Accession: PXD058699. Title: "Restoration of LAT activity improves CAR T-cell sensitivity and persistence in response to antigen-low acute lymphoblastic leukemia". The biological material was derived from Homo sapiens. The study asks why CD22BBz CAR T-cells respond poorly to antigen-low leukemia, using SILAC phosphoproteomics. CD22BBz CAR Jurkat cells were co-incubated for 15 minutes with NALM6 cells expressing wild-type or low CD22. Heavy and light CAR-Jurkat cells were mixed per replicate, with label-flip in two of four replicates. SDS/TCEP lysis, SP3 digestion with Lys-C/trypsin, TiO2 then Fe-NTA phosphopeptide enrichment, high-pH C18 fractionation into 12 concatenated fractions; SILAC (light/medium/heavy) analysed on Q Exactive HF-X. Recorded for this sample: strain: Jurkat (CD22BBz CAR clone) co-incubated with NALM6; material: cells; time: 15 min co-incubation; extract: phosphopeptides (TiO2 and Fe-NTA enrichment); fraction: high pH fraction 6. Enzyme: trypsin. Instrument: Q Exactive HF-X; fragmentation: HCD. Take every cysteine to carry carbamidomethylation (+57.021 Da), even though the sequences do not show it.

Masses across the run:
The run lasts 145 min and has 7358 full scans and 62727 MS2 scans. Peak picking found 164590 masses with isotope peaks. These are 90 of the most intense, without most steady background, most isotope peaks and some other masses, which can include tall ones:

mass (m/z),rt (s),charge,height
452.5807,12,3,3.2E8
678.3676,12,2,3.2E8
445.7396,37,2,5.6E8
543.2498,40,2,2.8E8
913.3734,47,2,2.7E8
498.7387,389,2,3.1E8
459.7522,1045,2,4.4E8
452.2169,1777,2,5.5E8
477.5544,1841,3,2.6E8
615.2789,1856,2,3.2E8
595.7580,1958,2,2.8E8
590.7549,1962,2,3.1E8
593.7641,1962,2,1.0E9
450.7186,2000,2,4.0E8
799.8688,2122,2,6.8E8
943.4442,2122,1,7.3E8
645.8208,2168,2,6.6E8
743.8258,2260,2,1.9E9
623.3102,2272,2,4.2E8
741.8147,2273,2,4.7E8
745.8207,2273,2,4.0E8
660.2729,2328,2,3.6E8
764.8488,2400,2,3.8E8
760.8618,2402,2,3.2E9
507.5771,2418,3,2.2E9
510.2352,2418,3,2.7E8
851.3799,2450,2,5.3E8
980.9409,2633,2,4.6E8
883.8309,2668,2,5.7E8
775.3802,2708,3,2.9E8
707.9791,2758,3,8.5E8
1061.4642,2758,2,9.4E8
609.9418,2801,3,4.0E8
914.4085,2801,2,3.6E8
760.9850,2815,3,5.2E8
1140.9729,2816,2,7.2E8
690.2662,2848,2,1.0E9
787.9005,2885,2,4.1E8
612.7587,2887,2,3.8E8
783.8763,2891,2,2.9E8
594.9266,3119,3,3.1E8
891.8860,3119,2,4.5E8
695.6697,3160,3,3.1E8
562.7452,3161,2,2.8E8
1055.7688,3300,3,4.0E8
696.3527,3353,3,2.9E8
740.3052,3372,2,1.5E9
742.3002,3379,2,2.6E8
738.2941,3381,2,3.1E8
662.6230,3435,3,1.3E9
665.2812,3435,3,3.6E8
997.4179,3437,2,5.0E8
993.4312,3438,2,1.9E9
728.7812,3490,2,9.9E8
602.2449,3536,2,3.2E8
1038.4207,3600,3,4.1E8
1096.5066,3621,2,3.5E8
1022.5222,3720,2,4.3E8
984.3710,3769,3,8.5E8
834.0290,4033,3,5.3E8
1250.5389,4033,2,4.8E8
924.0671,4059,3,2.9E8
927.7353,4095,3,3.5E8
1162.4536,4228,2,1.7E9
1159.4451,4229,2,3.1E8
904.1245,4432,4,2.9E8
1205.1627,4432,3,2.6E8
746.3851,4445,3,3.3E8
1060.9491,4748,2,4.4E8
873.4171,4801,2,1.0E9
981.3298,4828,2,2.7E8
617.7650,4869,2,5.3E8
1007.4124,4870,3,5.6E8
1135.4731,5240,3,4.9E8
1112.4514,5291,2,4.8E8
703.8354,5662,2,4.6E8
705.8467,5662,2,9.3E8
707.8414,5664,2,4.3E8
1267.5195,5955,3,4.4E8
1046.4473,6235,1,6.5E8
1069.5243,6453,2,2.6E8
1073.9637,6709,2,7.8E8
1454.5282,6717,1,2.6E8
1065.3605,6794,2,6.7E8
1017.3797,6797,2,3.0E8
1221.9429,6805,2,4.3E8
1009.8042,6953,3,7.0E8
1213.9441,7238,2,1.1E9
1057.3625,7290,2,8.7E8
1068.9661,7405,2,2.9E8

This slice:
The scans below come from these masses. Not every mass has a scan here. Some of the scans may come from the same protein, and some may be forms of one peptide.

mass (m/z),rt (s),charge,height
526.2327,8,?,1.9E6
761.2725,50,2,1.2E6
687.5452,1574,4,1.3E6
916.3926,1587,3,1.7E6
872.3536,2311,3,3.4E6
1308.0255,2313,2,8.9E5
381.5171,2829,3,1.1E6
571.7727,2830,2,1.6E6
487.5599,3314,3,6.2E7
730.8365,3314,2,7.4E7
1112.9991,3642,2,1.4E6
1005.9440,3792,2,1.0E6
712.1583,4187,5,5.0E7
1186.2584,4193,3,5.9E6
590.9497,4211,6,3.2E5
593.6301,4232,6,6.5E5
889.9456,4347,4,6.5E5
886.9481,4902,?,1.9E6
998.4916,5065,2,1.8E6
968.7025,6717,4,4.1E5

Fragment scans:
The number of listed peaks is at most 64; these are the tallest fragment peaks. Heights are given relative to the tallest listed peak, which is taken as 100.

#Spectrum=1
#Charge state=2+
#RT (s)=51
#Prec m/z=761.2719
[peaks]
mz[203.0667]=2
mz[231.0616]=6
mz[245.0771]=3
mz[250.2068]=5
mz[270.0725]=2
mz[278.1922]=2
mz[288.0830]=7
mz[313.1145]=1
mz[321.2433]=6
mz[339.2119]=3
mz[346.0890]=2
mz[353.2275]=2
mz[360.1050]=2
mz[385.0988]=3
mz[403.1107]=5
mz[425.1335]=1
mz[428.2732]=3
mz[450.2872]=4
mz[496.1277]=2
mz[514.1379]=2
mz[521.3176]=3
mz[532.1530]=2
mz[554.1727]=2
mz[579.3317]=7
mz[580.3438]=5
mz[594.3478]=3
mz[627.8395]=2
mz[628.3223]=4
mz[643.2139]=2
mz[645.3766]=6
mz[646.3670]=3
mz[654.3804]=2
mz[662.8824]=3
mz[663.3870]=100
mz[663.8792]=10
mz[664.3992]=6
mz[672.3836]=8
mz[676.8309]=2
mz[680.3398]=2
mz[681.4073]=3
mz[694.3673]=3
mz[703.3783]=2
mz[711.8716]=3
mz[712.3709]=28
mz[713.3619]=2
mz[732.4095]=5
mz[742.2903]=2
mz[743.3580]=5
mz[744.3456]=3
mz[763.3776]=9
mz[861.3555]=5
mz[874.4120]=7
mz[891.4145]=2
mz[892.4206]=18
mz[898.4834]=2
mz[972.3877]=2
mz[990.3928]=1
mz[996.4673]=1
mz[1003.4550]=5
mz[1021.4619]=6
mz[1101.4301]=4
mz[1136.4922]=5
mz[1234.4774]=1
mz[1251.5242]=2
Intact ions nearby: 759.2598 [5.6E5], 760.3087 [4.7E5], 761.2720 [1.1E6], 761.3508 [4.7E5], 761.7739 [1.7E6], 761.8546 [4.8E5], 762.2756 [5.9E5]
Annotation: y(2) (250.2068), y(3) (321.2433), y(4) (450.2872), y(5) (579.3317), y(7) (861.3555), y(8) (990.3928), y(10) (1234.4774), b(3) (288.0830), b(4) (403.1107), b(5) (532.1530), y(7)-H3PO4 (763.3776), y(8)-H3PO4 (892.4206), y(8)-H2O (972.3877), y(9)-H3PO4 (1021.4619), y(9)-H2O (1101.4301), y(10)-H3PO4 (1136.4922), y(11)-H3PO4 (1251.5242), b(3)-H2O (270.0725), b(4)-H2O (385.0988), b(5)-H2O (514.1379), internal DDD (346.0890), internal DDE (360.1050)
Suggested sequence: GDDDEES[+79.9663]DEEAVK[+4.0251] - 0.90

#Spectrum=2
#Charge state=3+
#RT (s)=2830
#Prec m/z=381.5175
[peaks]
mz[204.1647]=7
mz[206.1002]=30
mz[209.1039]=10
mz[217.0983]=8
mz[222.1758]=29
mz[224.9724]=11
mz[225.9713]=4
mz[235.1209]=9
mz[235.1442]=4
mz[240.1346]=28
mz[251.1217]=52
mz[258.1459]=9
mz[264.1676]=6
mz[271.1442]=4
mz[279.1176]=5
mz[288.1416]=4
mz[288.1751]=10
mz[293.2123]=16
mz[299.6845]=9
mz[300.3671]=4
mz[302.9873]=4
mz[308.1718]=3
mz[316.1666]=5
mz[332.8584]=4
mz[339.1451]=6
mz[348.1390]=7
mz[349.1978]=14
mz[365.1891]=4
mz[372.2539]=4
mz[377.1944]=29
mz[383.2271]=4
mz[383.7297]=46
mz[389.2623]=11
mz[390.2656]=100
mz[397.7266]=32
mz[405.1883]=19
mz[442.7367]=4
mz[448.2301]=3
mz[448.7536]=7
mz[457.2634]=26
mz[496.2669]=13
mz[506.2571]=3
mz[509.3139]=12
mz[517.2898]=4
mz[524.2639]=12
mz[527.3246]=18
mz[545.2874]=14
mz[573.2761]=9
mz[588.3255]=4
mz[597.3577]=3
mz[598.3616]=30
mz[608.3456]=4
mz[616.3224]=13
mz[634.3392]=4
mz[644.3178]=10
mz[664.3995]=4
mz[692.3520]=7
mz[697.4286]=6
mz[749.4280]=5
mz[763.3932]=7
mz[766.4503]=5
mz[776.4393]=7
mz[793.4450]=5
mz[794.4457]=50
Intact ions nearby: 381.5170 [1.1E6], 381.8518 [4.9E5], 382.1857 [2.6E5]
Annotation: y(2) (222.1758), y(3) (293.2123), y(4) (390.2656), y(5) (527.3246), y(5)++ (264.1676), y(6) (598.3616), y(6)++ (299.6845), y(7) (697.4286), y(9)++ (506.2571), b(2) (279.1176), y(2)-H2O (204.1647), y(4)-H2O (372.2539), y(8)-H3PO4 (766.4503), y(8)-H3PO4++ (383.7297), y(9)-H3PO4++ (457.2634), b(3)-H3PO4 (348.1390), a(2) (251.1217), internal AH (209.1039), internal HP (235.1209), internal PAA (240.1346), internal VAH (308.1718), internal AHPA (377.1944)
Suggested sequence: MFS[+79.9663]VAHPAAK[+4.0251] - 0.99

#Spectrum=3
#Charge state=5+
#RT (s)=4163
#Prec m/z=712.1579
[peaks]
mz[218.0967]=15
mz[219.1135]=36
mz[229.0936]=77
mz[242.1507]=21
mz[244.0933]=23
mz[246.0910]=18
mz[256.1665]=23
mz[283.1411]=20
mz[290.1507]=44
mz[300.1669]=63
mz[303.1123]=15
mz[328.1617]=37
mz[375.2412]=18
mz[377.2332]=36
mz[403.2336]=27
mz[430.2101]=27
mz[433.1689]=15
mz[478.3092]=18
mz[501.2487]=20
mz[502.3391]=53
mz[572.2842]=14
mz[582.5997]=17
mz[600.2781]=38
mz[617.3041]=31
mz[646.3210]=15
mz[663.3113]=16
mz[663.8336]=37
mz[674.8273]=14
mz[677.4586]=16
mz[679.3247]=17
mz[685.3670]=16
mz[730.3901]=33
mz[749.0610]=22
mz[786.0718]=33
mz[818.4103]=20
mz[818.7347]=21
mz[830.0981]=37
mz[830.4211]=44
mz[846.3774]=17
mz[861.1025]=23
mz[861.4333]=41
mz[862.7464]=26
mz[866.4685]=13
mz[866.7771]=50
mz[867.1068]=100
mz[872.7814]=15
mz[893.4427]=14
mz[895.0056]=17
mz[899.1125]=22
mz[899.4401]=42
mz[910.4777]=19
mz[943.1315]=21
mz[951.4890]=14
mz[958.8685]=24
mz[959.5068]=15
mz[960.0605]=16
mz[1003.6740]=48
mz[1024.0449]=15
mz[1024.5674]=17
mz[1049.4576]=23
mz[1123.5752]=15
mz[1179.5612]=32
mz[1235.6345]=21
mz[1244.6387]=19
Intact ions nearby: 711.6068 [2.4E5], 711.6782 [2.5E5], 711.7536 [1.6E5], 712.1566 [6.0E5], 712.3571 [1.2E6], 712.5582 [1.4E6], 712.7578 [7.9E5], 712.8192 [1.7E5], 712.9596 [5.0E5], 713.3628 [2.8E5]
Annotation: y(3) (377.2332), y(9) (1003.6740), y(9)++ (502.3391), y(15)++ (895.0056), y(17)++ (1024.0449), y(21)+++ (862.7464), y(23)+++ (943.1315), b(3) (229.0936), b(4) (328.1617), b(7) (617.3041), b(8) (730.3901), y(21)-H3PO4++ (1244.6387), b(7)-NH3 (600.2781), a(4) (300.1669), internal AAL (256.1665), internal FAA (290.1507), internal FAAL (403.2336)
Suggested sequence: GGNVFAALIQDQS[+79.9663]EEEEEEEK[+4.0251]HPPK[+4.0251]PAK[+4.0251]PEK[+4.0251] - 0.90

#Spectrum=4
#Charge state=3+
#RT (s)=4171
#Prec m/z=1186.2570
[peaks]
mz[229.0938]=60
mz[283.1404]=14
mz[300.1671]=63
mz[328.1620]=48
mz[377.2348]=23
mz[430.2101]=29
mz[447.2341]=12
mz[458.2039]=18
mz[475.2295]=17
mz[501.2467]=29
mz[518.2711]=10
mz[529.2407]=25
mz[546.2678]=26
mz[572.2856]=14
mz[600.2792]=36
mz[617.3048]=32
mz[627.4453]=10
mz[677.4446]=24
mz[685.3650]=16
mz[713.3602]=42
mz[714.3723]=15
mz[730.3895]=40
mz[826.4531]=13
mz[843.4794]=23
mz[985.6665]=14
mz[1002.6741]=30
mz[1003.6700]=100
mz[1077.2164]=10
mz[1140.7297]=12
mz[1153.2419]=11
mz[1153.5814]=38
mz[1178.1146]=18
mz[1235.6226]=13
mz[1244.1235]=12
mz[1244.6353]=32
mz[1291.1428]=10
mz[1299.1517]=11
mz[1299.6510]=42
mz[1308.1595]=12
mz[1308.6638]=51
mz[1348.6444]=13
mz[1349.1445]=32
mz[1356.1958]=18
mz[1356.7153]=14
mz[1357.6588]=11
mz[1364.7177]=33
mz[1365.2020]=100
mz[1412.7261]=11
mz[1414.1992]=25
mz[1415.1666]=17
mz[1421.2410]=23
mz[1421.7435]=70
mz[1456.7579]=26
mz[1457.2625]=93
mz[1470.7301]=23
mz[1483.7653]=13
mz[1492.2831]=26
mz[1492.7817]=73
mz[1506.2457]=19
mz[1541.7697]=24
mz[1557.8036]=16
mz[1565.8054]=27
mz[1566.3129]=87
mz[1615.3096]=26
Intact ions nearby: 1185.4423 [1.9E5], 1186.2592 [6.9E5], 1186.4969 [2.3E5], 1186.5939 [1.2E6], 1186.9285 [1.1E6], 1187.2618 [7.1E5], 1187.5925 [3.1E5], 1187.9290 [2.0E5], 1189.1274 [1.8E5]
The same neutral mass as scan 3, at another charge and at about the same time. Shared peaks include that scan's b(3), b(4), b(7), b(8), y(3) and y(9).
Annotation: y(3) (377.2348), y(6) (677.4446), y(9) (1003.6700), y(10) (1140.7297), y(22)++ (1357.6588), y(23)++ (1414.1992), y(24)++ (1470.7301), y(25)++ (1506.2457), y(26)++ (1541.7697), y(27)++ (1615.3096), b(3) (229.0938), b(4) (328.1620), b(5) (475.2295), b(6) (546.2678), b(7) (617.3048), b(8) (730.3895), b(9) (843.4794), y(9)-H2O (985.6665), y(21)-H3PO4++ (1244.6353), y(22)-H3PO4++ (1308.6638), y(22)-H2O++ (1348.6444), y(22)-NH3++ (1349.1445), y(23)-H3PO4++ (1365.2020), y(24)-H3PO4++ (1421.7435), y(25)-H3PO4++ (1457.2625), y(26)-H3PO4++ (1492.7817), y(27)-H3PO4++ (1566.3129), b(5)-NH3 (458.2039), b(6)-NH3 (529.2407), b(7)-NH3 (600.2792), b(8)-NH3 (713.3602), b(9)-NH3 (826.4531), a(4) (300.1671), a(5) (447.2341), a(6) (518.2711), internal PPK[+4.0251]PAK[+4.0251] (627.4453)
Suggested sequence: GGNVFAALIQDQS[+79.9663]EEEEEEEK[+4.0251]HPPK[+4.0251]PAK[+4.0251]PEK[+4.0251] - 0.90

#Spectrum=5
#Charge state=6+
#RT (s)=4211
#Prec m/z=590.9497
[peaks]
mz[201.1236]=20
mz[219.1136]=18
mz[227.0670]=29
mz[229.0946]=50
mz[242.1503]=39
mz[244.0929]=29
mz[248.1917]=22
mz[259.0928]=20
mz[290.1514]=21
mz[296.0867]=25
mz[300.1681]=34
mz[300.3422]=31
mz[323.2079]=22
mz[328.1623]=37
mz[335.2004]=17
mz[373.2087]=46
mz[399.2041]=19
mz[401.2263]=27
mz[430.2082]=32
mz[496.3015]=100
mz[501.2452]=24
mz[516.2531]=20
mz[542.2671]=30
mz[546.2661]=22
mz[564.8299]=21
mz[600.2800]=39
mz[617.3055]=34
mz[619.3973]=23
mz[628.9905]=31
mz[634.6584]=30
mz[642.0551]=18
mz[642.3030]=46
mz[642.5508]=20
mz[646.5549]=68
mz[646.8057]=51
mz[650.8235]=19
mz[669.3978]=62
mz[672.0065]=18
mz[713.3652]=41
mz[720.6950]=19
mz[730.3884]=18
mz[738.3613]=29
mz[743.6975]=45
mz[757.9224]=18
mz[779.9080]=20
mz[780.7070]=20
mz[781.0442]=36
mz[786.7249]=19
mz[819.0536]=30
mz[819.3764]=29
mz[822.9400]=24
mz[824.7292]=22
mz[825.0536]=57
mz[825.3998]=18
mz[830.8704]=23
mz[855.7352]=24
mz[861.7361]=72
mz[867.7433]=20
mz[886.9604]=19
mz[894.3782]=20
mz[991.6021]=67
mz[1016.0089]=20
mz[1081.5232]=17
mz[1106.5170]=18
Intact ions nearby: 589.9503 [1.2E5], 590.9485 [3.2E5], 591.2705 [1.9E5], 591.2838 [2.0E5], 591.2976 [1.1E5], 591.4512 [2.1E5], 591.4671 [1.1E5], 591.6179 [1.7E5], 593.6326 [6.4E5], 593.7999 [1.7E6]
Compared with scan 4, this peptide measures about 16.09 Da lighter. Shared peaks include scan 4's b(3), b(4), b(6), b(7) and b(8).
Annotation: y(3) (373.2087), y(6) (669.3978), y(6)++ (335.2004), y(9) (991.6021), y(9)++ (496.3015), y(10)++ (564.8299), y(13)++ (757.9224), y(15)++ (886.9604), y(16)+++ (634.6584), y(17)++ (1016.0089), y(18)+++ (720.6950), b(3) (229.0946), b(4) (328.1623), b(6) (546.2661), b(7) (617.3055), b(8) (730.3884), y(4)-H2O++ (242.1503), b(7)-NH3 (600.2800), b(8)-NH3 (713.3652), a(4) (300.1681), internal FAA (290.1514), internal PPK (323.2079), internal PPKPAK (619.3973)
Suggested sequence: GGNVFAALIQDQS[+79.9663]EEEEEEEKHPPKPAKPEK - 0.99

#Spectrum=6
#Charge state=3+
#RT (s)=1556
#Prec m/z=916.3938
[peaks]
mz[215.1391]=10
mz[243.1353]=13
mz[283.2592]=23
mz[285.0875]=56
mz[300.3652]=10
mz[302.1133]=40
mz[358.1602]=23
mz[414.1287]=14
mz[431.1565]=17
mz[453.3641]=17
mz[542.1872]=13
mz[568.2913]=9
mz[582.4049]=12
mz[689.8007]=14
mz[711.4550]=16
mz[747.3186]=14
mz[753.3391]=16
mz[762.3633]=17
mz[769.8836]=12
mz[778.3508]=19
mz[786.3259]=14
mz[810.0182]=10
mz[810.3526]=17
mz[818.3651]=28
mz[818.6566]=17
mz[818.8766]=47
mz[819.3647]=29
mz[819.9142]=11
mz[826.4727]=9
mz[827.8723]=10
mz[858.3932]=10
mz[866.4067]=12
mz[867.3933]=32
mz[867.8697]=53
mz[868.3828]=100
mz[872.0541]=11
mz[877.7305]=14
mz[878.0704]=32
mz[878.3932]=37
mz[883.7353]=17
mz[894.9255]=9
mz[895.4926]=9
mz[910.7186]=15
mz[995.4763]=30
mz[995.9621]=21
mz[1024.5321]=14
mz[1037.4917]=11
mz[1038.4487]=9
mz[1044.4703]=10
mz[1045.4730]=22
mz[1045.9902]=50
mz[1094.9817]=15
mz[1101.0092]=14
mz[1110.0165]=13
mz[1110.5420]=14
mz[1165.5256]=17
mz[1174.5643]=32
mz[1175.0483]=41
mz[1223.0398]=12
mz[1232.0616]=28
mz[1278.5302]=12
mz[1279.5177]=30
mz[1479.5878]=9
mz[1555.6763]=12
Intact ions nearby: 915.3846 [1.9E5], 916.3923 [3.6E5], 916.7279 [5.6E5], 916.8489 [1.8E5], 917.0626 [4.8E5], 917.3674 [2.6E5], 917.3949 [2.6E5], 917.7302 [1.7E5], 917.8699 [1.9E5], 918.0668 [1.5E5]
Annotation: y(2) (283.2592), y(4) (453.3641), y(5) (582.4049), y(6) (711.4550), y(7) (826.4727), y(18)++ (1044.4703), y(19)++ (1094.9817), b(2) (302.1133), b(3) (431.1565), y(8)-H3PO4 (895.4926), y(9)-H3PO4 (1024.5321), y(14)-H3PO4 (1555.6763), y(14)-H3PO4++ (778.3508), y(16)-H3PO4++ (894.9255), y(18)-H3PO4++ (995.4763), y(19)-H3PO4++ (1045.9902), y(20)-H3PO4++ (1110.0165), y(21)-H3PO4++ (1174.5643), y(22)-H3PO4++ (1232.0616), b(4)-NH3 (542.1872), b(13)-NH3 (1479.5878), precursor-H3PO4+++ (883.7353), precursor-NH3+++ (910.7186)
Suggested sequence: WDEQTSNTK[+4.0251]GDDDEES[+79.9663]DEEAVK[+4.0251]K[+4.0251] - 0.99

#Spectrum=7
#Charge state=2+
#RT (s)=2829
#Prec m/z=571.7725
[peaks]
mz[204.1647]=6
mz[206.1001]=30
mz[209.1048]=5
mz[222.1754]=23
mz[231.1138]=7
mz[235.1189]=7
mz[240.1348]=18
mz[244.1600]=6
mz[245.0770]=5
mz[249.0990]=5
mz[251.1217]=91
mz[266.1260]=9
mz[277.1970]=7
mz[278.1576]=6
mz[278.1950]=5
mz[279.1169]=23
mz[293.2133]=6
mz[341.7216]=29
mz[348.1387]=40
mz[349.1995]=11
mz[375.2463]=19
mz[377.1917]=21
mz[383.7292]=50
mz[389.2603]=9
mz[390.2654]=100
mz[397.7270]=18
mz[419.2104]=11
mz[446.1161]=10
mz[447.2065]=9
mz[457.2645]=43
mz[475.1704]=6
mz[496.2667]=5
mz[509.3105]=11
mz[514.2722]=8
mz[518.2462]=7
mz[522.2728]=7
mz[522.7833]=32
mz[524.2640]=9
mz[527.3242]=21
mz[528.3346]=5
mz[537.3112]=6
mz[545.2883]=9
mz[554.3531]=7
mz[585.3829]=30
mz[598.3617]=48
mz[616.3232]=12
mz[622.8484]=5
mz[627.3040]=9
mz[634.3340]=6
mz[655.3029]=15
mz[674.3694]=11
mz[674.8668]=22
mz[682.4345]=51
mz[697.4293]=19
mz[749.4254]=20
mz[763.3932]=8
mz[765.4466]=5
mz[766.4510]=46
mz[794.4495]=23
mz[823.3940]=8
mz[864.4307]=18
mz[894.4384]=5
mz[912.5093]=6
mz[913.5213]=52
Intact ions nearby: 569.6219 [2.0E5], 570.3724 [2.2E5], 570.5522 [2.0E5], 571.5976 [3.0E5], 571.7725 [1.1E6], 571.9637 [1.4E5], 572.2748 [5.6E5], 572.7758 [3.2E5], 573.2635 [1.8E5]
Same neutral mass as scan 2, at another charge and at about the same time. Recurring here: scan 2's b(2), y(2), y(3), y(4), y(5), y(6) and y(7).
Annotation: y(2) (222.1754), y(3) (293.2133), y(4) (390.2654), y(5) (527.3242), y(6) (598.3617), y(7) (697.4293), y(8) (864.4307), b(2) (279.1169), b(3) (446.1161), y(2)-H2O (204.1647), y(8)-H3PO4 (766.4510), y(8)-H3PO4++ (383.7292), y(9)-H3PO4 (913.5213), y(9)-H3PO4++ (457.2645), b(3)-H3PO4 (348.1387), b(4)-H3PO4 (447.2065), b(5)-H3PO4 (518.2462), b(6)-H3PO4 (655.3029), b(8)-H3PO4 (823.3940), b(9)-H3PO4 (894.4384), a(2) (251.1217), precursor-H3PO4++ (522.7833), internal AH (209.1048), internal HP (235.1189), internal PAA (240.1348), internal AHPA (377.1917), internal S[+79.9663]VAH (475.1704)
Suggested sequence: MFS[+79.9663]VAHPAAK[+4.0251] - 0.99

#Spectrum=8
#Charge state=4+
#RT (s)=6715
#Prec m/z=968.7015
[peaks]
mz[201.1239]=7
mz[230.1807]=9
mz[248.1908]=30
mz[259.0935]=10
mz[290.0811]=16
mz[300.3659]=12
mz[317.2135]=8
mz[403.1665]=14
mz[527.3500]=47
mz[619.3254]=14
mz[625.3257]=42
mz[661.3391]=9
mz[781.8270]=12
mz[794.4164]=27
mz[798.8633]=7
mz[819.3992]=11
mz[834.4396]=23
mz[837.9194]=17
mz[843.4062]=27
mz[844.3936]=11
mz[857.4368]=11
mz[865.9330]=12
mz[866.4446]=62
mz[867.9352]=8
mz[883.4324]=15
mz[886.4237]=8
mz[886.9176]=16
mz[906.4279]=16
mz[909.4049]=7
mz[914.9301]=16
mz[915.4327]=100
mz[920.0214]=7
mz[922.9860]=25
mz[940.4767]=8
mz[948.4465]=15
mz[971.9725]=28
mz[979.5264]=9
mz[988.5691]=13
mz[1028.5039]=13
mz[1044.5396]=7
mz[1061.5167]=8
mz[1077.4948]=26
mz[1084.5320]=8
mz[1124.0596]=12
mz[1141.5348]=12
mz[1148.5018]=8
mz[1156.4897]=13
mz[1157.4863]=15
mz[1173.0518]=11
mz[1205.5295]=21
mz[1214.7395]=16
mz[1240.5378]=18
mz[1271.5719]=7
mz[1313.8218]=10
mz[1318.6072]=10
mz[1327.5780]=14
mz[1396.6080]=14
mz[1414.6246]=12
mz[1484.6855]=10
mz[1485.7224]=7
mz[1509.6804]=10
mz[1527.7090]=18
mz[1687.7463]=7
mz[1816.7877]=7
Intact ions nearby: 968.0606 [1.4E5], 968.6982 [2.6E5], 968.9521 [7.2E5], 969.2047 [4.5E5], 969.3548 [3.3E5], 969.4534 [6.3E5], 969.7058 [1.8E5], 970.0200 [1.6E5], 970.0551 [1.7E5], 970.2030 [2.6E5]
Annotation: y(2) (248.1908), y(5) (625.3257), y(14)++ (843.4062), y(15)++ (886.9176), y(16)++ (915.4327), y(17)++ (971.9725), y(18)++ (1028.5039), y(20)++ (1173.0518), b(5) (619.3254), b(7) (819.3992), b(8) (948.4465), b(9) (1077.4948), b(10) (1240.5378), b(11) (1327.5780), b(12) (1414.6246), b(13) (1527.7090), b(14) (1687.7463), b(15) (1816.7877), y(2)-H2O (230.1807), y(3)-H3PO4 (317.2135), y(5)-H3PO4 (527.3500), y(14)-H3PO4++ (794.4164), y(15)-H3PO4++ (837.9194), y(16)-H3PO4++ (866.4446), y(16)-CH4SO++ (883.4324), y(16)-H2O++ (906.4279), y(17)-H3PO4++ (922.9860), y(18)-H3PO4++ (979.5264), y(19)-NH3++ (1084.5320), y(20)-H3PO4++ (1124.0596), b(12)-H2O (1396.6080), b(13)-H2O (1509.6804), internal SL (201.1239), internal EE (259.0935), internal CE (290.0811), internal LCE (403.1665)
Suggested sequence: K[+4.0251]EDLEAEEEYSSLCELLGSPEQR[+6.0201]PGM[+15.9949]QDPLS[+79.9663]PK[+4.0251] - 0.99

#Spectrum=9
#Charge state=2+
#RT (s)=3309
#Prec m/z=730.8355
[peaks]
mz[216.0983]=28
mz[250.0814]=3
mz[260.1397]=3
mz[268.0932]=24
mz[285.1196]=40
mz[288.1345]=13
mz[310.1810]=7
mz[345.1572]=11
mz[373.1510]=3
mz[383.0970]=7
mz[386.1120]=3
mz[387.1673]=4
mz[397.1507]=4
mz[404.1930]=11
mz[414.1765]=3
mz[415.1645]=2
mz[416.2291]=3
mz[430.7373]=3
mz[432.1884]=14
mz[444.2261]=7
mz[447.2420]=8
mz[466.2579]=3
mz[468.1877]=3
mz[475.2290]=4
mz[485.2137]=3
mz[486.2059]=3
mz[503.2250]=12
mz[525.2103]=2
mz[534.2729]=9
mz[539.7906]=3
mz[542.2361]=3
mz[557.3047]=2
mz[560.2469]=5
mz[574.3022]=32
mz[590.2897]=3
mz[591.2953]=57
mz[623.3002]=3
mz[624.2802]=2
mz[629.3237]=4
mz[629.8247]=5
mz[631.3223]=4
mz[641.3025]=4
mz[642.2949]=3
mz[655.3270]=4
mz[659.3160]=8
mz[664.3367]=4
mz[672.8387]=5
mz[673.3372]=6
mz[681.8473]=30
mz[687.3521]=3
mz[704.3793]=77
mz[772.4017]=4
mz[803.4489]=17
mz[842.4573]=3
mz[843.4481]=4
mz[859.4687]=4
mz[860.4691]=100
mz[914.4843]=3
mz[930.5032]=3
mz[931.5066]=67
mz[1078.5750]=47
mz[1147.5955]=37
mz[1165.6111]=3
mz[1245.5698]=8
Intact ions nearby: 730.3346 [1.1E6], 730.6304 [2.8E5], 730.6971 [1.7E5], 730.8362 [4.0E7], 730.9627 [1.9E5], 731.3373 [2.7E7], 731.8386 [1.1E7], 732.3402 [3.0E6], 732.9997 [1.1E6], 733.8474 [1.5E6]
Annotation: y(2) (310.1810), y(3) (447.2420), y(4) (534.2729), y(5) (591.2953), y(6) (704.3793), y(7) (803.4489), y(8) (860.4691), y(8)++ (430.7373), y(9) (931.5066), y(9)++ (466.2579), y(10) (1078.5750), y(10)++ (539.7906), y(11) (1245.5698), b(2) (216.0983), b(3) (383.0970), y(6)-NH3 (687.3521), y(8)-H2O (842.4573), y(8)-NH3 (843.4481), y(9)-NH3 (914.4843), y(11)-H3PO4 (1147.5955), y(11)-H3PO4++ (574.3022), b(3)-H3PO4 (285.1196), b(4)-H3PO4 (432.1884), b(5)-H3PO4 (503.2250), b(6)-H3PO4 (560.2469), b(7)-H3PO4 (659.3160), b(8)-H3PO4 (772.4017), precursor-H3PO4++ (681.8473), internal S[+79.9663]FA (386.1120)
Suggested sequence: SQS[+79.9663]FAGVLGSHER[+6.0201] - 0.99

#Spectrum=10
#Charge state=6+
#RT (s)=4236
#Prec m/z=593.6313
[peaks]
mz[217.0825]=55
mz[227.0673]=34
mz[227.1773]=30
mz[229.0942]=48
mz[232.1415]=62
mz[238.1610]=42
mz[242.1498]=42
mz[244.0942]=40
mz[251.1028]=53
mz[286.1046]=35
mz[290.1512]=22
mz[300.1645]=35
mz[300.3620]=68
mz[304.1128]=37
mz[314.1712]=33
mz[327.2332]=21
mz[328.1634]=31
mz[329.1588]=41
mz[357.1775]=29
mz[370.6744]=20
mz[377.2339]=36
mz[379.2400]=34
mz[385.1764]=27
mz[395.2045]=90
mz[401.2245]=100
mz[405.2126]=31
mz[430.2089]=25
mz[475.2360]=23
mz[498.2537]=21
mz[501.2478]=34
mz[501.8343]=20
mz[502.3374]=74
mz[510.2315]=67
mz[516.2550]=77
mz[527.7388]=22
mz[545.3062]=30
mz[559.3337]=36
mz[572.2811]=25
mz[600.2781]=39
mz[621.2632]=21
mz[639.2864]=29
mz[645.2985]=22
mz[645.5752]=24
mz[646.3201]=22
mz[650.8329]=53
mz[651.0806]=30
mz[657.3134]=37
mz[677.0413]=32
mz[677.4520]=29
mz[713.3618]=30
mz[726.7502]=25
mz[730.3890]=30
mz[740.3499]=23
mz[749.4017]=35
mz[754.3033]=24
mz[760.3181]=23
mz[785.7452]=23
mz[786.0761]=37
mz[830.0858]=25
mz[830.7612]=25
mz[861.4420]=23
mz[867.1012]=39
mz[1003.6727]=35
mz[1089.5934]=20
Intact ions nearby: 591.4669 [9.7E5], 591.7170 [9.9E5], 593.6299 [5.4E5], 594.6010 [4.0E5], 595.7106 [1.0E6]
Same neutral mass as scan 4, in a different charge state. Recurring here: scan 4's b(3), b(4), b(5), b(8), y(3), y(6) and y(9).
Annotation: y(3) (377.2339), y(6) (677.4520), y(9) (1003.6727), y(9)++ (502.3374), b(3) (229.0942), b(4) (328.1634), b(5) (475.2360), b(8) (730.3890), b(7)-NH3 (600.2781), b(8)-NH3 (713.3618)
Suggested sequence: GGNVFAALIQDQS[+79.9663]EEEEEEEK[+4.0251]HPPK[+4.0251]PAK[+4.0251]PEK[+4.0251] - 0.60

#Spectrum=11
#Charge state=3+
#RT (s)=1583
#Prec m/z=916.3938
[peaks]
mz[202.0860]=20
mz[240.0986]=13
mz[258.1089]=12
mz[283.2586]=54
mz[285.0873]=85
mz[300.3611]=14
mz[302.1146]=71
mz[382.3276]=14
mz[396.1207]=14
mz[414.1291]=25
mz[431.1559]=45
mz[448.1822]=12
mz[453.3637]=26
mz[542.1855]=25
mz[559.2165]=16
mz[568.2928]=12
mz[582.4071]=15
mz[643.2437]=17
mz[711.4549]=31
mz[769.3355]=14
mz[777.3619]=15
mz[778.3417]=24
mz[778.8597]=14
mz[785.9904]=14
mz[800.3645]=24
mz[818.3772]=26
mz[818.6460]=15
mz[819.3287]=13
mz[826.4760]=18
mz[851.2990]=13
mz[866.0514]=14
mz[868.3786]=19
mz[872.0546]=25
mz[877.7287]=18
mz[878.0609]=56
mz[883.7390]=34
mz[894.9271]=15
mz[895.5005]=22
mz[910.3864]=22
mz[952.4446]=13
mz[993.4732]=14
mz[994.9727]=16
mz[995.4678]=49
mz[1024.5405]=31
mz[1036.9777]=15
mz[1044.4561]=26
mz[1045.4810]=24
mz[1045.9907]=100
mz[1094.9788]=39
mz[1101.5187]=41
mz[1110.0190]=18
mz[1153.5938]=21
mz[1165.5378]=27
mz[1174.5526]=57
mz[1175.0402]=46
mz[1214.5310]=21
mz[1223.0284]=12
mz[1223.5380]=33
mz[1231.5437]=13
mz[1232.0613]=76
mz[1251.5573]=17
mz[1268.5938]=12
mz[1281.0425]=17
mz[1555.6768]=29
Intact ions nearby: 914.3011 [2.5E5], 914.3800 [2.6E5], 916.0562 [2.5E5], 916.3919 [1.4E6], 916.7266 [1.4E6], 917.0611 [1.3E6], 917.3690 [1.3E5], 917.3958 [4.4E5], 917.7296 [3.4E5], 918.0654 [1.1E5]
The same precursor as scan 6 and at about the same time. Recurring here: scan 6's b(3), y(2), y(4), y(5), y(6), y(7), y(18)++ and y(19)++.
Annotation: y(2) (283.2586), y(3) (382.3276), y(4) (453.3637), y(5) (582.4071), y(6) (711.4549), y(7) (826.4760), y(8) (993.4732), y(10) (1251.5573), y(18)++ (1044.4561), y(19)++ (1094.9788), y(21)++ (1223.5380), y(22)++ (1281.0425), b(2) (302.1146), b(3) (431.1559), b(4) (559.2165), y(8)-H3PO4 (895.5005), y(9)-H3PO4 (1024.5405), y(14)-H3PO4 (1555.6768), y(14)-H3PO4++ (778.3417), y(16)-H3PO4++ (894.9271), y(18)-H3PO4++ (995.4678), y(19)-H3PO4++ (1045.9907), y(20)-H3PO4++ (1110.0190), y(21)-H3PO4++ (1174.5526), y(21)-H2O++ (1214.5310), y(22)-H3PO4++ (1232.0613), b(4)-NH3 (542.1855), precursor-H3PO4+++ (883.7390), precursor-H2O+++ (910.3864), internal EQ-H2O (240.0986), internal EQ (258.1089)
Suggested sequence: WDEQTSNTK[+4.0251]GDDDEES[+79.9663]DEEAVK[+4.0251]K[+4.0251] - 0.99

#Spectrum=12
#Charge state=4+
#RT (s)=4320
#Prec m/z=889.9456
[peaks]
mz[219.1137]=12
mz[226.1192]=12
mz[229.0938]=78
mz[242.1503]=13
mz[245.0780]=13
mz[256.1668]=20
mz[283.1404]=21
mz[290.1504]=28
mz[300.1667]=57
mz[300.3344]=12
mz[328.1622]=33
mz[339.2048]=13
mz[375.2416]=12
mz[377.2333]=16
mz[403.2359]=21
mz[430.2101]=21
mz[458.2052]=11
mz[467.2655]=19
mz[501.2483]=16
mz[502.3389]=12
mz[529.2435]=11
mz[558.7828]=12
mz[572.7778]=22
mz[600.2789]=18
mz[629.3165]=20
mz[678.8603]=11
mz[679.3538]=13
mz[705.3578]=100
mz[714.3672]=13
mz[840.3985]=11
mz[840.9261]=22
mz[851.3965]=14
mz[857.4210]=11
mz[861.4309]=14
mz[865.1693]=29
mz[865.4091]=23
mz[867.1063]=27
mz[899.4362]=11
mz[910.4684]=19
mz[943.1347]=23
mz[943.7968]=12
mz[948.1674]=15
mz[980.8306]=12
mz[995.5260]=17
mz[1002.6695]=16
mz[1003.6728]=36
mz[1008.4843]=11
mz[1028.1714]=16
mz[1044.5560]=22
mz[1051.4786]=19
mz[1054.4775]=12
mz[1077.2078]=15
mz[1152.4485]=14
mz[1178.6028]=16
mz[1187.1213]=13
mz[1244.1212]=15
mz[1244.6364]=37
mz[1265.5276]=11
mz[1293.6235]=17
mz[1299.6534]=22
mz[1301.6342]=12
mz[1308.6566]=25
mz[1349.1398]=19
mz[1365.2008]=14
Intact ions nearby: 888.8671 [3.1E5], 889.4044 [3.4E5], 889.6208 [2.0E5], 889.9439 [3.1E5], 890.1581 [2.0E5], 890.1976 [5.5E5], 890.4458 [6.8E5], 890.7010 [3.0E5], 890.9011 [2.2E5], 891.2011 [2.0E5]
Same neutral mass as scan 3, at another charge, but 3 min later. The peaks in common include that scan's b(3), b(4), y(3), y(9), y(9)++ and y(23)+++.
Annotation: y(3) (377.2333), y(9) (1003.6728), y(9)++ (502.3389), y(21)++ (1293.6235), y(23)+++ (943.1347), y(24)+++ (980.8306), y(27)+++ (1077.2078), y(29)++++ (861.4309), b(3) (229.0938), b(4) (328.1622), y(20)-H3PO4++ (1187.1213), y(21)-H3PO4++ (1244.6364), y(22)-H3PO4++ (1308.6566), y(22)-NH3++ (1349.1398), y(23)-H3PO4++ (1365.2008), b(5)-NH3 (458.2052), b(6)-NH3 (529.2435), b(7)-NH3 (600.2789), a(4) (300.1667), internal AAL (256.1668), internal FAA (290.1504), internal FAAL (403.2359)
Suggested sequence: GGNVFAALIQDQS[+79.9663]EEEEEEEK[+4.0251]HPPK[+4.0251]PAK[+4.0251]PEK[+4.0251] - 0.90

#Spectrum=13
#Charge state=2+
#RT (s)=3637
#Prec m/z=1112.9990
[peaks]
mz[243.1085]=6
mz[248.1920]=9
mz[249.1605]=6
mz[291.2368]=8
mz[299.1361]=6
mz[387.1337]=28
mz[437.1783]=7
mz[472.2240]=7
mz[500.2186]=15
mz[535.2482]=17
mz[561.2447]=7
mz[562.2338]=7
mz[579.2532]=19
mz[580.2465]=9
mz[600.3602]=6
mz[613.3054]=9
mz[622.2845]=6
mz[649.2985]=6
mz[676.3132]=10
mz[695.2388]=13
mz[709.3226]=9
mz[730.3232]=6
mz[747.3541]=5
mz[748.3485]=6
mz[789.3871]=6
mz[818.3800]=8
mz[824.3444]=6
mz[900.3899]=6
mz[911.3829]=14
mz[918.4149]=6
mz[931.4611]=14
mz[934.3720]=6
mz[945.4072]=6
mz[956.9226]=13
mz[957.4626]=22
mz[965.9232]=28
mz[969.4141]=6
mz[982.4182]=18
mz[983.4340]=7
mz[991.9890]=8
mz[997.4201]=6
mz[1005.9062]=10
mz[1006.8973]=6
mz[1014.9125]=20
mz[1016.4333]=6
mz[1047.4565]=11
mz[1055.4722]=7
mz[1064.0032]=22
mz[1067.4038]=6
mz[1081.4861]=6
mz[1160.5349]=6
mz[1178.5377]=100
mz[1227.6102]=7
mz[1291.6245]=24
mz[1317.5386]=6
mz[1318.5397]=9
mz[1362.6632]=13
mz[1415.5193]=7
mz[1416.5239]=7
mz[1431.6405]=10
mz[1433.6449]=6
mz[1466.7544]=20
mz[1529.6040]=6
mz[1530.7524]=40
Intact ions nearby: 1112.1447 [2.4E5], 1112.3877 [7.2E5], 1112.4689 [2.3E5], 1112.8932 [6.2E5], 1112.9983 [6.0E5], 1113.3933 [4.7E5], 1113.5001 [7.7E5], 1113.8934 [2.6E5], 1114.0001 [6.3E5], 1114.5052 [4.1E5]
Annotation: y(6) (622.2845), y(7) (709.3226), y(8) (824.3444), y(9) (911.3829), y(10) (982.4182), y(11) (1081.4861), y(12) (1178.5377), y(13) (1291.6245), y(14) (1362.6632), y(16) (1530.7524), b(7) (695.2388), b(10) (934.3720), b(11) (1047.4565), y(10)-CH4SO (918.4149), y(12)-H2O (1160.5349), y(16)-CH4SO (1466.7544), b(4)-H3PO4 (299.1361), precursor-H3PO4++ (1064.0032)
Suggested sequence: AASS[+79.9663]PSNPAALPVASDSSPM[+15.9949]GSK - 0.80; alternatively AAS[+79.9663]SPSNPAALPVASDSSPM[+15.9949]GSK - 0.15

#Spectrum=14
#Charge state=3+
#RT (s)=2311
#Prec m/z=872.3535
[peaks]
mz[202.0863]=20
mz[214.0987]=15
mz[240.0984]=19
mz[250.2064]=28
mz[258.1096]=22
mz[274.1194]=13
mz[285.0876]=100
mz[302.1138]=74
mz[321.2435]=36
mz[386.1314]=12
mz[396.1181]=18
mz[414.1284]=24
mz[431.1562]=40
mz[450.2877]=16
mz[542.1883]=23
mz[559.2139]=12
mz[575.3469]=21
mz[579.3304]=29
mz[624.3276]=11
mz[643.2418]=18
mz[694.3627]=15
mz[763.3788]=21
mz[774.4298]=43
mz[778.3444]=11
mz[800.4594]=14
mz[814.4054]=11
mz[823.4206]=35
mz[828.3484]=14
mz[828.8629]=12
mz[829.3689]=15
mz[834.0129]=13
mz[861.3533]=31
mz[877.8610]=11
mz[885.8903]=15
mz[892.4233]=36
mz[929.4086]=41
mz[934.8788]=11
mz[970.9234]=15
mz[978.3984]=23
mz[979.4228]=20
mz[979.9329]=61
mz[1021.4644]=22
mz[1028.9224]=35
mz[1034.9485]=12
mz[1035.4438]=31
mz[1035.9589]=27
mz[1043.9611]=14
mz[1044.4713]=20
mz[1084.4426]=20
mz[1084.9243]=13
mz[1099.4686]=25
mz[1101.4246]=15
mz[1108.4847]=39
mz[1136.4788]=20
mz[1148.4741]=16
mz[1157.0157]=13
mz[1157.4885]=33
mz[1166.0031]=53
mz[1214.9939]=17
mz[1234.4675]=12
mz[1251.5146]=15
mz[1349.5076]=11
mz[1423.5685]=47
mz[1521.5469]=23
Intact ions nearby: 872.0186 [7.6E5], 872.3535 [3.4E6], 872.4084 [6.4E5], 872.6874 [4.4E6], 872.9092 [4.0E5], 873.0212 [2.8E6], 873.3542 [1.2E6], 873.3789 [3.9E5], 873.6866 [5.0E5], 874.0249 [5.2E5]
Relative to scan 6, this peptide measures about 132.12 Da lighter. The peaks in common include that scan's b(2) and b(3). Moved by the same mass, divided by the ion's charge: scan 6's y(4) to 321.2435 (y(3) here), y(5) to 450.2877 (y(4) here), y(6) to 579.3304 (y(5) here), y(7) to 694.3627 (y(6) here), y(18)++ to 978.3984 (y(17)++ here).
Annotation: y(2) (250.2064), y(3) (321.2435), y(4) (450.2877), y(5) (579.3304), y(6) (694.3627), y(10) (1234.4675), y(11) (1349.5076), y(13) (1521.5469), y(16)++ (934.8788), y(17)++ (978.3984), y(18)++ (1028.9224), y(20)++ (1157.4885), y(21)++ (1214.9939), b(2) (302.1138), b(3) (431.1562), b(4) (559.2139), b(7) (861.3533), b(15)++ (877.8610), y(7)-H3PO4 (763.3788), y(8)-H3PO4 (892.4233), y(9)-H3PO4 (1021.4644), y(9)-H2O (1101.4246), y(10)-H3PO4 (1136.4788), y(11)-H3PO4 (1251.5146), y(13)-H3PO4 (1423.5685), y(14)-H3PO4++ (778.3444), y(15)-H3PO4++ (828.8629), y(16)-H3PO4++ (885.8903), y(17)-H3PO4++ (929.4086), y(18)-H3PO4++ (979.9329), y(19)-H3PO4++ (1043.9611), y(19)-NH3++ (1084.4426), y(20)-H3PO4++ (1108.4847), y(20)-H2O++ (1148.4741), y(21)-H3PO4++ (1166.0031), b(4)-NH3 (542.1883), b(5)-NH3 (643.2418), a(2) (274.1194), internal EQ-H2O (240.0984), internal EQ (258.1096), y(15)-H3PO4++ M+1 (829.3689), y(19)-H3PO4++ M+1 (1044.4713)
Suggested sequence: WDEQTSNTK[+4.0251]GDDDEES[+79.9663]DEEAVK[+4.0251] - 0.99

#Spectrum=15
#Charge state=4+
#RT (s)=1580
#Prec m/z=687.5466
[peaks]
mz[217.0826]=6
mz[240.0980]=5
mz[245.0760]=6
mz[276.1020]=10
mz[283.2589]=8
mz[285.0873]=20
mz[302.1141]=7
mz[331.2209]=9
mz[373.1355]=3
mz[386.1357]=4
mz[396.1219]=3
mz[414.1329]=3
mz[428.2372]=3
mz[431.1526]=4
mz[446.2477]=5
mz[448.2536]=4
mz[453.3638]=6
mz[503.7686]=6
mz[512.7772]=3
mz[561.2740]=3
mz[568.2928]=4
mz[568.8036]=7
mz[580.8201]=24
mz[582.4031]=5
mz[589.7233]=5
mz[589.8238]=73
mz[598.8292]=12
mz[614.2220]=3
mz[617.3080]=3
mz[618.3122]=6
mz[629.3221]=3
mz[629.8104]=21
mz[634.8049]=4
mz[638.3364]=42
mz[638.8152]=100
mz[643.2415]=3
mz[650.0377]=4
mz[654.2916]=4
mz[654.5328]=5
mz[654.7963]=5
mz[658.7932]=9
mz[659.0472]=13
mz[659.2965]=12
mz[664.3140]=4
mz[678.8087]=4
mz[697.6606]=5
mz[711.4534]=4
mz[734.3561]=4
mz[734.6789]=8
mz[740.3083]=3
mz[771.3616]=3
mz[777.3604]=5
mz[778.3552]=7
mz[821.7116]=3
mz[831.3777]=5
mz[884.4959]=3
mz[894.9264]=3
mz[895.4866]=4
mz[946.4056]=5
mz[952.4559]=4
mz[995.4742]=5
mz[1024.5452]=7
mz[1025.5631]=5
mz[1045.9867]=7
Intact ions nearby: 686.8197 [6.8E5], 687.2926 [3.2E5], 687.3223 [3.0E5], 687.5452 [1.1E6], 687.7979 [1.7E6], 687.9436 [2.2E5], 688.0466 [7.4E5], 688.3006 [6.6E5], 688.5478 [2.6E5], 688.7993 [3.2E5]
Same neutral mass as scan 6, at another charge and at about the same time. Shared peaks include scan 6's b(2), b(3), y(2), y(4), y(5) and y(6).
Annotation: y(2) (283.2589), y(4) (453.3638), y(5) (582.4031), y(6) (711.4534), b(2) (302.1141), b(3) (431.1526), y(8)-H3PO4 (895.4866), y(8)-H3PO4++ (448.2536), y(9)-H3PO4 (1024.5452), y(9)-H3PO4++ (512.7772), y(11)-H3PO4++ (634.8049), y(14)-H3PO4++ (778.3552), y(16)-H3PO4++ (894.9264), y(18)-H3PO4++ (995.4742), y(19)-H3PO4++ (1045.9867), b(5)-NH3 (643.2415), b(13)-NH3++ (740.3083)
Suggested sequence: WDEQTSNTK[+4.0251]GDDDEES[+79.9663]DEEAVK[+4.0251]K[+4.0251] - 0.90

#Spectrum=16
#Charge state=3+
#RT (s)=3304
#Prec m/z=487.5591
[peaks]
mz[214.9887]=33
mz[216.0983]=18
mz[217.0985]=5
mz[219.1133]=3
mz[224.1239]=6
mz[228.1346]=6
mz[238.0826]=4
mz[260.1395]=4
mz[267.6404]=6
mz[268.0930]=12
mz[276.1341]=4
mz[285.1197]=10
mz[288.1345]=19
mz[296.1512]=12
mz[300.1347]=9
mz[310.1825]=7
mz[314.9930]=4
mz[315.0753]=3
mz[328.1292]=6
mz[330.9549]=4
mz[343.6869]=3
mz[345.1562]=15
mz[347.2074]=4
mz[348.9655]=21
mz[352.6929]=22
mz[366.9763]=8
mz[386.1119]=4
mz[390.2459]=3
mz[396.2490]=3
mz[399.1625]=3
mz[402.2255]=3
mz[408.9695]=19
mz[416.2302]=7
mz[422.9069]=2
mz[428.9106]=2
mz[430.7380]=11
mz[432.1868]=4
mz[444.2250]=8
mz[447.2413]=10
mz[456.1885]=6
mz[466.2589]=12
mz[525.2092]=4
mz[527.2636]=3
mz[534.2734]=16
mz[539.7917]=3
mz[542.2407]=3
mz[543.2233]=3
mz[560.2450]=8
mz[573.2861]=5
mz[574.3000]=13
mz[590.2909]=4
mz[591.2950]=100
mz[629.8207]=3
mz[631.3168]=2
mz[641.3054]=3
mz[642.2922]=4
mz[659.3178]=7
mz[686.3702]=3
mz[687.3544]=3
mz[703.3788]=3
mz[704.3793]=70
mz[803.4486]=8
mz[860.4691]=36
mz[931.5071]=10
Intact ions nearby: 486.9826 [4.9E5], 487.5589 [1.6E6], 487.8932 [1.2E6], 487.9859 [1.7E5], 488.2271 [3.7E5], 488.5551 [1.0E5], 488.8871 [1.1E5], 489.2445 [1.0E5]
The same neutral mass as scan 9, in a different charge state and at about the same time. The peaks in common include scan 9's y(5), y(6), y(7), y(8), y(8)++, y(9), y(9)++ and y(10)++.
Annotation: y(2) (310.1825), y(3) (447.2413), y(3)++ (224.1239), y(4) (534.2734), y(4)++ (267.6404), y(5) (591.2950), y(5)++ (296.1512), y(6) (704.3793), y(6)++ (352.6929), y(7) (803.4486), y(7)++ (402.2255), y(8) (860.4691), y(8)++ (430.7380), y(9) (931.5071), y(9)++ (466.2589), y(10)++ (539.7917), b(2) (216.0983), y(5)-H2O (573.2861), y(6)-H2O (686.3702), y(6)-NH3 (687.3544), y(6)-H2O++ (343.6869), y(11)-H3PO4++ (574.3000), b(3)-H3PO4 (285.1197), b(4)-H3PO4 (432.1868), b(6)-H3PO4 (560.2450), b(7)-H3PO4 (659.3178), b(11)-H3PO4++ (527.2636), internal FA (219.1133), internal AGV (228.1346), internal FAG (276.1341), internal S[+79.9663]F (315.0753), internal S[+79.9663]FA (386.1119)
Suggested sequence: SQS[+79.9663]FAGVLGSHER[+6.0201] - 0.99

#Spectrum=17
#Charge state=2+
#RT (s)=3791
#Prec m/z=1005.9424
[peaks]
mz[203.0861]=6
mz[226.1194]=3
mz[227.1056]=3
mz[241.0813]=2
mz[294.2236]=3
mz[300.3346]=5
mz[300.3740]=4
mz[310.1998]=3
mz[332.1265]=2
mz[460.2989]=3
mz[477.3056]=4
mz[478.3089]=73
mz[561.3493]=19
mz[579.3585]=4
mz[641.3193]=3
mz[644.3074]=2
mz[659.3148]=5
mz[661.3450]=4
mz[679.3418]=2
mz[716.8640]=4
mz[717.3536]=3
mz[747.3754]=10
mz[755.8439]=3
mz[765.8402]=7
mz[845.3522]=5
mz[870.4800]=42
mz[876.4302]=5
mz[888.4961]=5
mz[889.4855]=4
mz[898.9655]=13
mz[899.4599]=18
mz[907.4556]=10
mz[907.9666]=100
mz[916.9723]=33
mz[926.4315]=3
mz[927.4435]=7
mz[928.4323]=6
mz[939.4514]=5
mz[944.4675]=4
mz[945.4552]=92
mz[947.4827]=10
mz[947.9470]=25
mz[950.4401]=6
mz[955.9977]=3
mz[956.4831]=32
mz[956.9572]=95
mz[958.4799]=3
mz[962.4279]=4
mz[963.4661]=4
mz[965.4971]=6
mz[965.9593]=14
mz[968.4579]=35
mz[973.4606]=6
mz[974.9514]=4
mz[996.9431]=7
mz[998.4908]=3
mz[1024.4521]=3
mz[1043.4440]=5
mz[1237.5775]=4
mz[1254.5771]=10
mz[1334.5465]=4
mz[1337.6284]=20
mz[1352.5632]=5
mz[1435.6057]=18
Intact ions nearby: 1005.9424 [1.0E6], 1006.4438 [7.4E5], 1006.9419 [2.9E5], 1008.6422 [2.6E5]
Annotation: y(2) (294.2236), y(4) (478.3089), y(5) (659.3148), y(8) (968.4579), b(2) (310.1998), b(5) (661.3450), b(7) (876.4302), b(8) (1043.4440), b(11) (1352.5632), y(4)-H2O (460.2989), y(5)-H3PO4 (561.3493), y(5)-H2O (641.3193), y(8)-H3PO4 (870.4800), y(8)-H2O (950.4401), b(5)-NH3 (644.3074), b(8)-H3PO4 (945.4552), b(11)-H3PO4 (1254.5771), b(11)-H2O (1334.5465), b(12)-H3PO4 (1435.6057), precursor-H3PO4++ (956.9572), precursor-H2O++ (996.9431)
Suggested sequence: R[+6.0201]FSTYSQS[+79.9663]PPDT[+79.9663]PSLR[+6.0201] - 0.90

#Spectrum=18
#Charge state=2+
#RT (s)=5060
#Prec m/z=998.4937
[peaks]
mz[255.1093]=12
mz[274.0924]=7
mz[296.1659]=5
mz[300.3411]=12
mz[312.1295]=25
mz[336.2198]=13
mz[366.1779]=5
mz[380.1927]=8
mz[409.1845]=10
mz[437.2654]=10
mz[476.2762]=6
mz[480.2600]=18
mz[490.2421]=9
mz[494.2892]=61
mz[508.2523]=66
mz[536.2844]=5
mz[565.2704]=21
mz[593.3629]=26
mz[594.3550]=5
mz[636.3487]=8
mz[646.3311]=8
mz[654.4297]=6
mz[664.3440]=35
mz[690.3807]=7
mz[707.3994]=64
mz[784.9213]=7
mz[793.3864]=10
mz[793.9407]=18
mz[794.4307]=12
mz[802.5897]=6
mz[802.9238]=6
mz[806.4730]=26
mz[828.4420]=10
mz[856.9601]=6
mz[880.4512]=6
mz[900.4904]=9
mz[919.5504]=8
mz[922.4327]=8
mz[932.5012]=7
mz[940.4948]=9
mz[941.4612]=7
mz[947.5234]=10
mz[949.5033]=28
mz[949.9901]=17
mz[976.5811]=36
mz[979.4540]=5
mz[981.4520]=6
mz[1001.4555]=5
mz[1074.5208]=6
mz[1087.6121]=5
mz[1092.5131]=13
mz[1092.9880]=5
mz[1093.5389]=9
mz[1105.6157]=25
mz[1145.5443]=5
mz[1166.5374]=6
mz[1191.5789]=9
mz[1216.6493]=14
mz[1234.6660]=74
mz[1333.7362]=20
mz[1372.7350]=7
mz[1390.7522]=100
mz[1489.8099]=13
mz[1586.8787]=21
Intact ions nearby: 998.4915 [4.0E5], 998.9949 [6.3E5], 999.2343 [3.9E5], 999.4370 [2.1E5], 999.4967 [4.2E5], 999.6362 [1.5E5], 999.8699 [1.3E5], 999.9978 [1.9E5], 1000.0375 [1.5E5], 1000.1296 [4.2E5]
Annotation: y(3) (336.2198), y(4) (437.2654), y(5) (494.2892), y(6) (593.3629), y(7) (707.3994), y(8) (806.4730), y(9) (919.5504), y(10) (976.5811), y(11) (1105.6157), y(12) (1234.6660), y(13) (1333.7362), y(14) (1390.7522), y(15) (1489.8099), y(16) (1586.8787), y(16)++ (793.9407), y(5)-H2O (476.2762), y(7)-NH3 (690.3807), y(11)-H2O (1087.6121), y(12)-H2O (1216.6493), y(14)-H2O (1372.7350), y(16)-H2O++ (784.9213), y(17)-H3PO4++ (828.4420), y(18)-H3PO4++ (856.9601), b(5)-H3PO4 (312.1295), b(6)-H3PO4 (409.1845), b(7)-H3PO4 (508.2523), b(8)-H3PO4 (565.2704), b(9)-H3PO4 (664.3440), b(10)-H3PO4 (793.3864), b(11)-H3PO4 (922.4327), b(12)-H3PO4 (979.4540), precursor-H3PO4++ (949.5033)
Suggested sequence: GAGGS[+79.9663]PVGVEEGLVNVGTGQK[+4.0251] - 0.99

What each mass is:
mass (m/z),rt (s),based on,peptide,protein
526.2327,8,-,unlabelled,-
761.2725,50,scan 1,GDDDEES[+79.9663]DEEAVK[+4.0251],PRPF3
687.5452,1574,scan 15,WDEQTSNTK[+4.0251]GDDDEES[+79.9663]DEEAVK[+4.0251]K[+4.0251],PRPF3
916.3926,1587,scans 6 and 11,WDEQTSNTK[+4.0251]GDDDEES[+79.9663]DEEAVK[+4.0251]K[+4.0251],PRPF3
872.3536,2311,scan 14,WDEQTSNTK[+4.0251]GDDDEES[+79.9663]DEEAVK[+4.0251],PRPF3
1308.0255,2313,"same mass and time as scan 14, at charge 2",WDEQTSNTK[+4.0251]GDDDEES[+79.9663]DEEAVK[+4.0251],PRPF3
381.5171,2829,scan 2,MFS[+79.9663]VAHPAAK[+4.0251],RIPOR1
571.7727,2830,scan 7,MFS[+79.9663]VAHPAAK[+4.0251],RIPOR1
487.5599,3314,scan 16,SQS[+79.9663]FAGVLGSHER[+6.0201],RIPOR1
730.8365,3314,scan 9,SQS[+79.9663]FAGVLGSHER[+6.0201],RIPOR1
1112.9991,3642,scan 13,AASS[+79.9663]PSNPAALPVASDSSPM[+15.9949]GSK (site uncertain),RAI1
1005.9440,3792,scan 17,R[+6.0201]FSTYSQS[+79.9663]PPDT[+79.9663]PSLR[+6.0201],RIPOR1
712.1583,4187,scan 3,GGNVFAALIQDQS[+79.9663]EEEEEEEK[+4.0251]HPPK[+4.0251]PAK[+4.0251]PEK[+4.0251],ABCF1
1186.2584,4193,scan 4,GGNVFAALIQDQS[+79.9663]EEEEEEEK[+4.0251]HPPK[+4.0251]PAK[+4.0251]PEK[+4.0251],ABCF1
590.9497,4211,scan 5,GGNVFAALIQDQS[+79.9663]EEEEEEEKHPPKPAKPEK,ABCF1
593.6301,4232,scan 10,GGNVFAALIQDQS[+79.9663]EEEEEEEK[+4.0251]HPPK[+4.0251]PAK[+4.0251]PEK[+4.0251] (uncertain),"ABCF1, if the peptide is right"
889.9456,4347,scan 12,GGNVFAALIQDQS[+79.9663]EEEEEEEK[+4.0251]HPPK[+4.0251]PAK[+4.0251]PEK[+4.0251],ABCF1
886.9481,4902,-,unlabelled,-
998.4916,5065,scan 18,GAGGS[+79.9663]PVGVEEGLVNVGTGQK[+4.0251],RAI1
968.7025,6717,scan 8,K[+4.0251]EDLEAEEEYSSLCELLGSPEQR[+6.0201]PGM[+15.9949]QDPLS[+79.9663]PK[+4.0251],RAI1

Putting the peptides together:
- Scans 1, 6, 11, 14 and 15: 3 peptides of U4/U6 small nuclear ribonucleoprotein Prp3 (PRPF3, O43395). These scans cover residues 604-626 of its 683 residues.
- Scans 2, 7, 9, 16 and 17: 3 peptides of Rho family-interacting cell polarization regulator 1 (RIPOR1, Q6ZS17). These scans cover residues 20-32, 62-71 and 344-359 of its 1223 residues.
- Scans 8, 13 and 18: 3 peptides of Retinoic acid-induced protein 1 (RAI1, Q7Z5J4). These scans cover residues 862-894, 1105-1127 and 1370-1390 of its 1906 residues.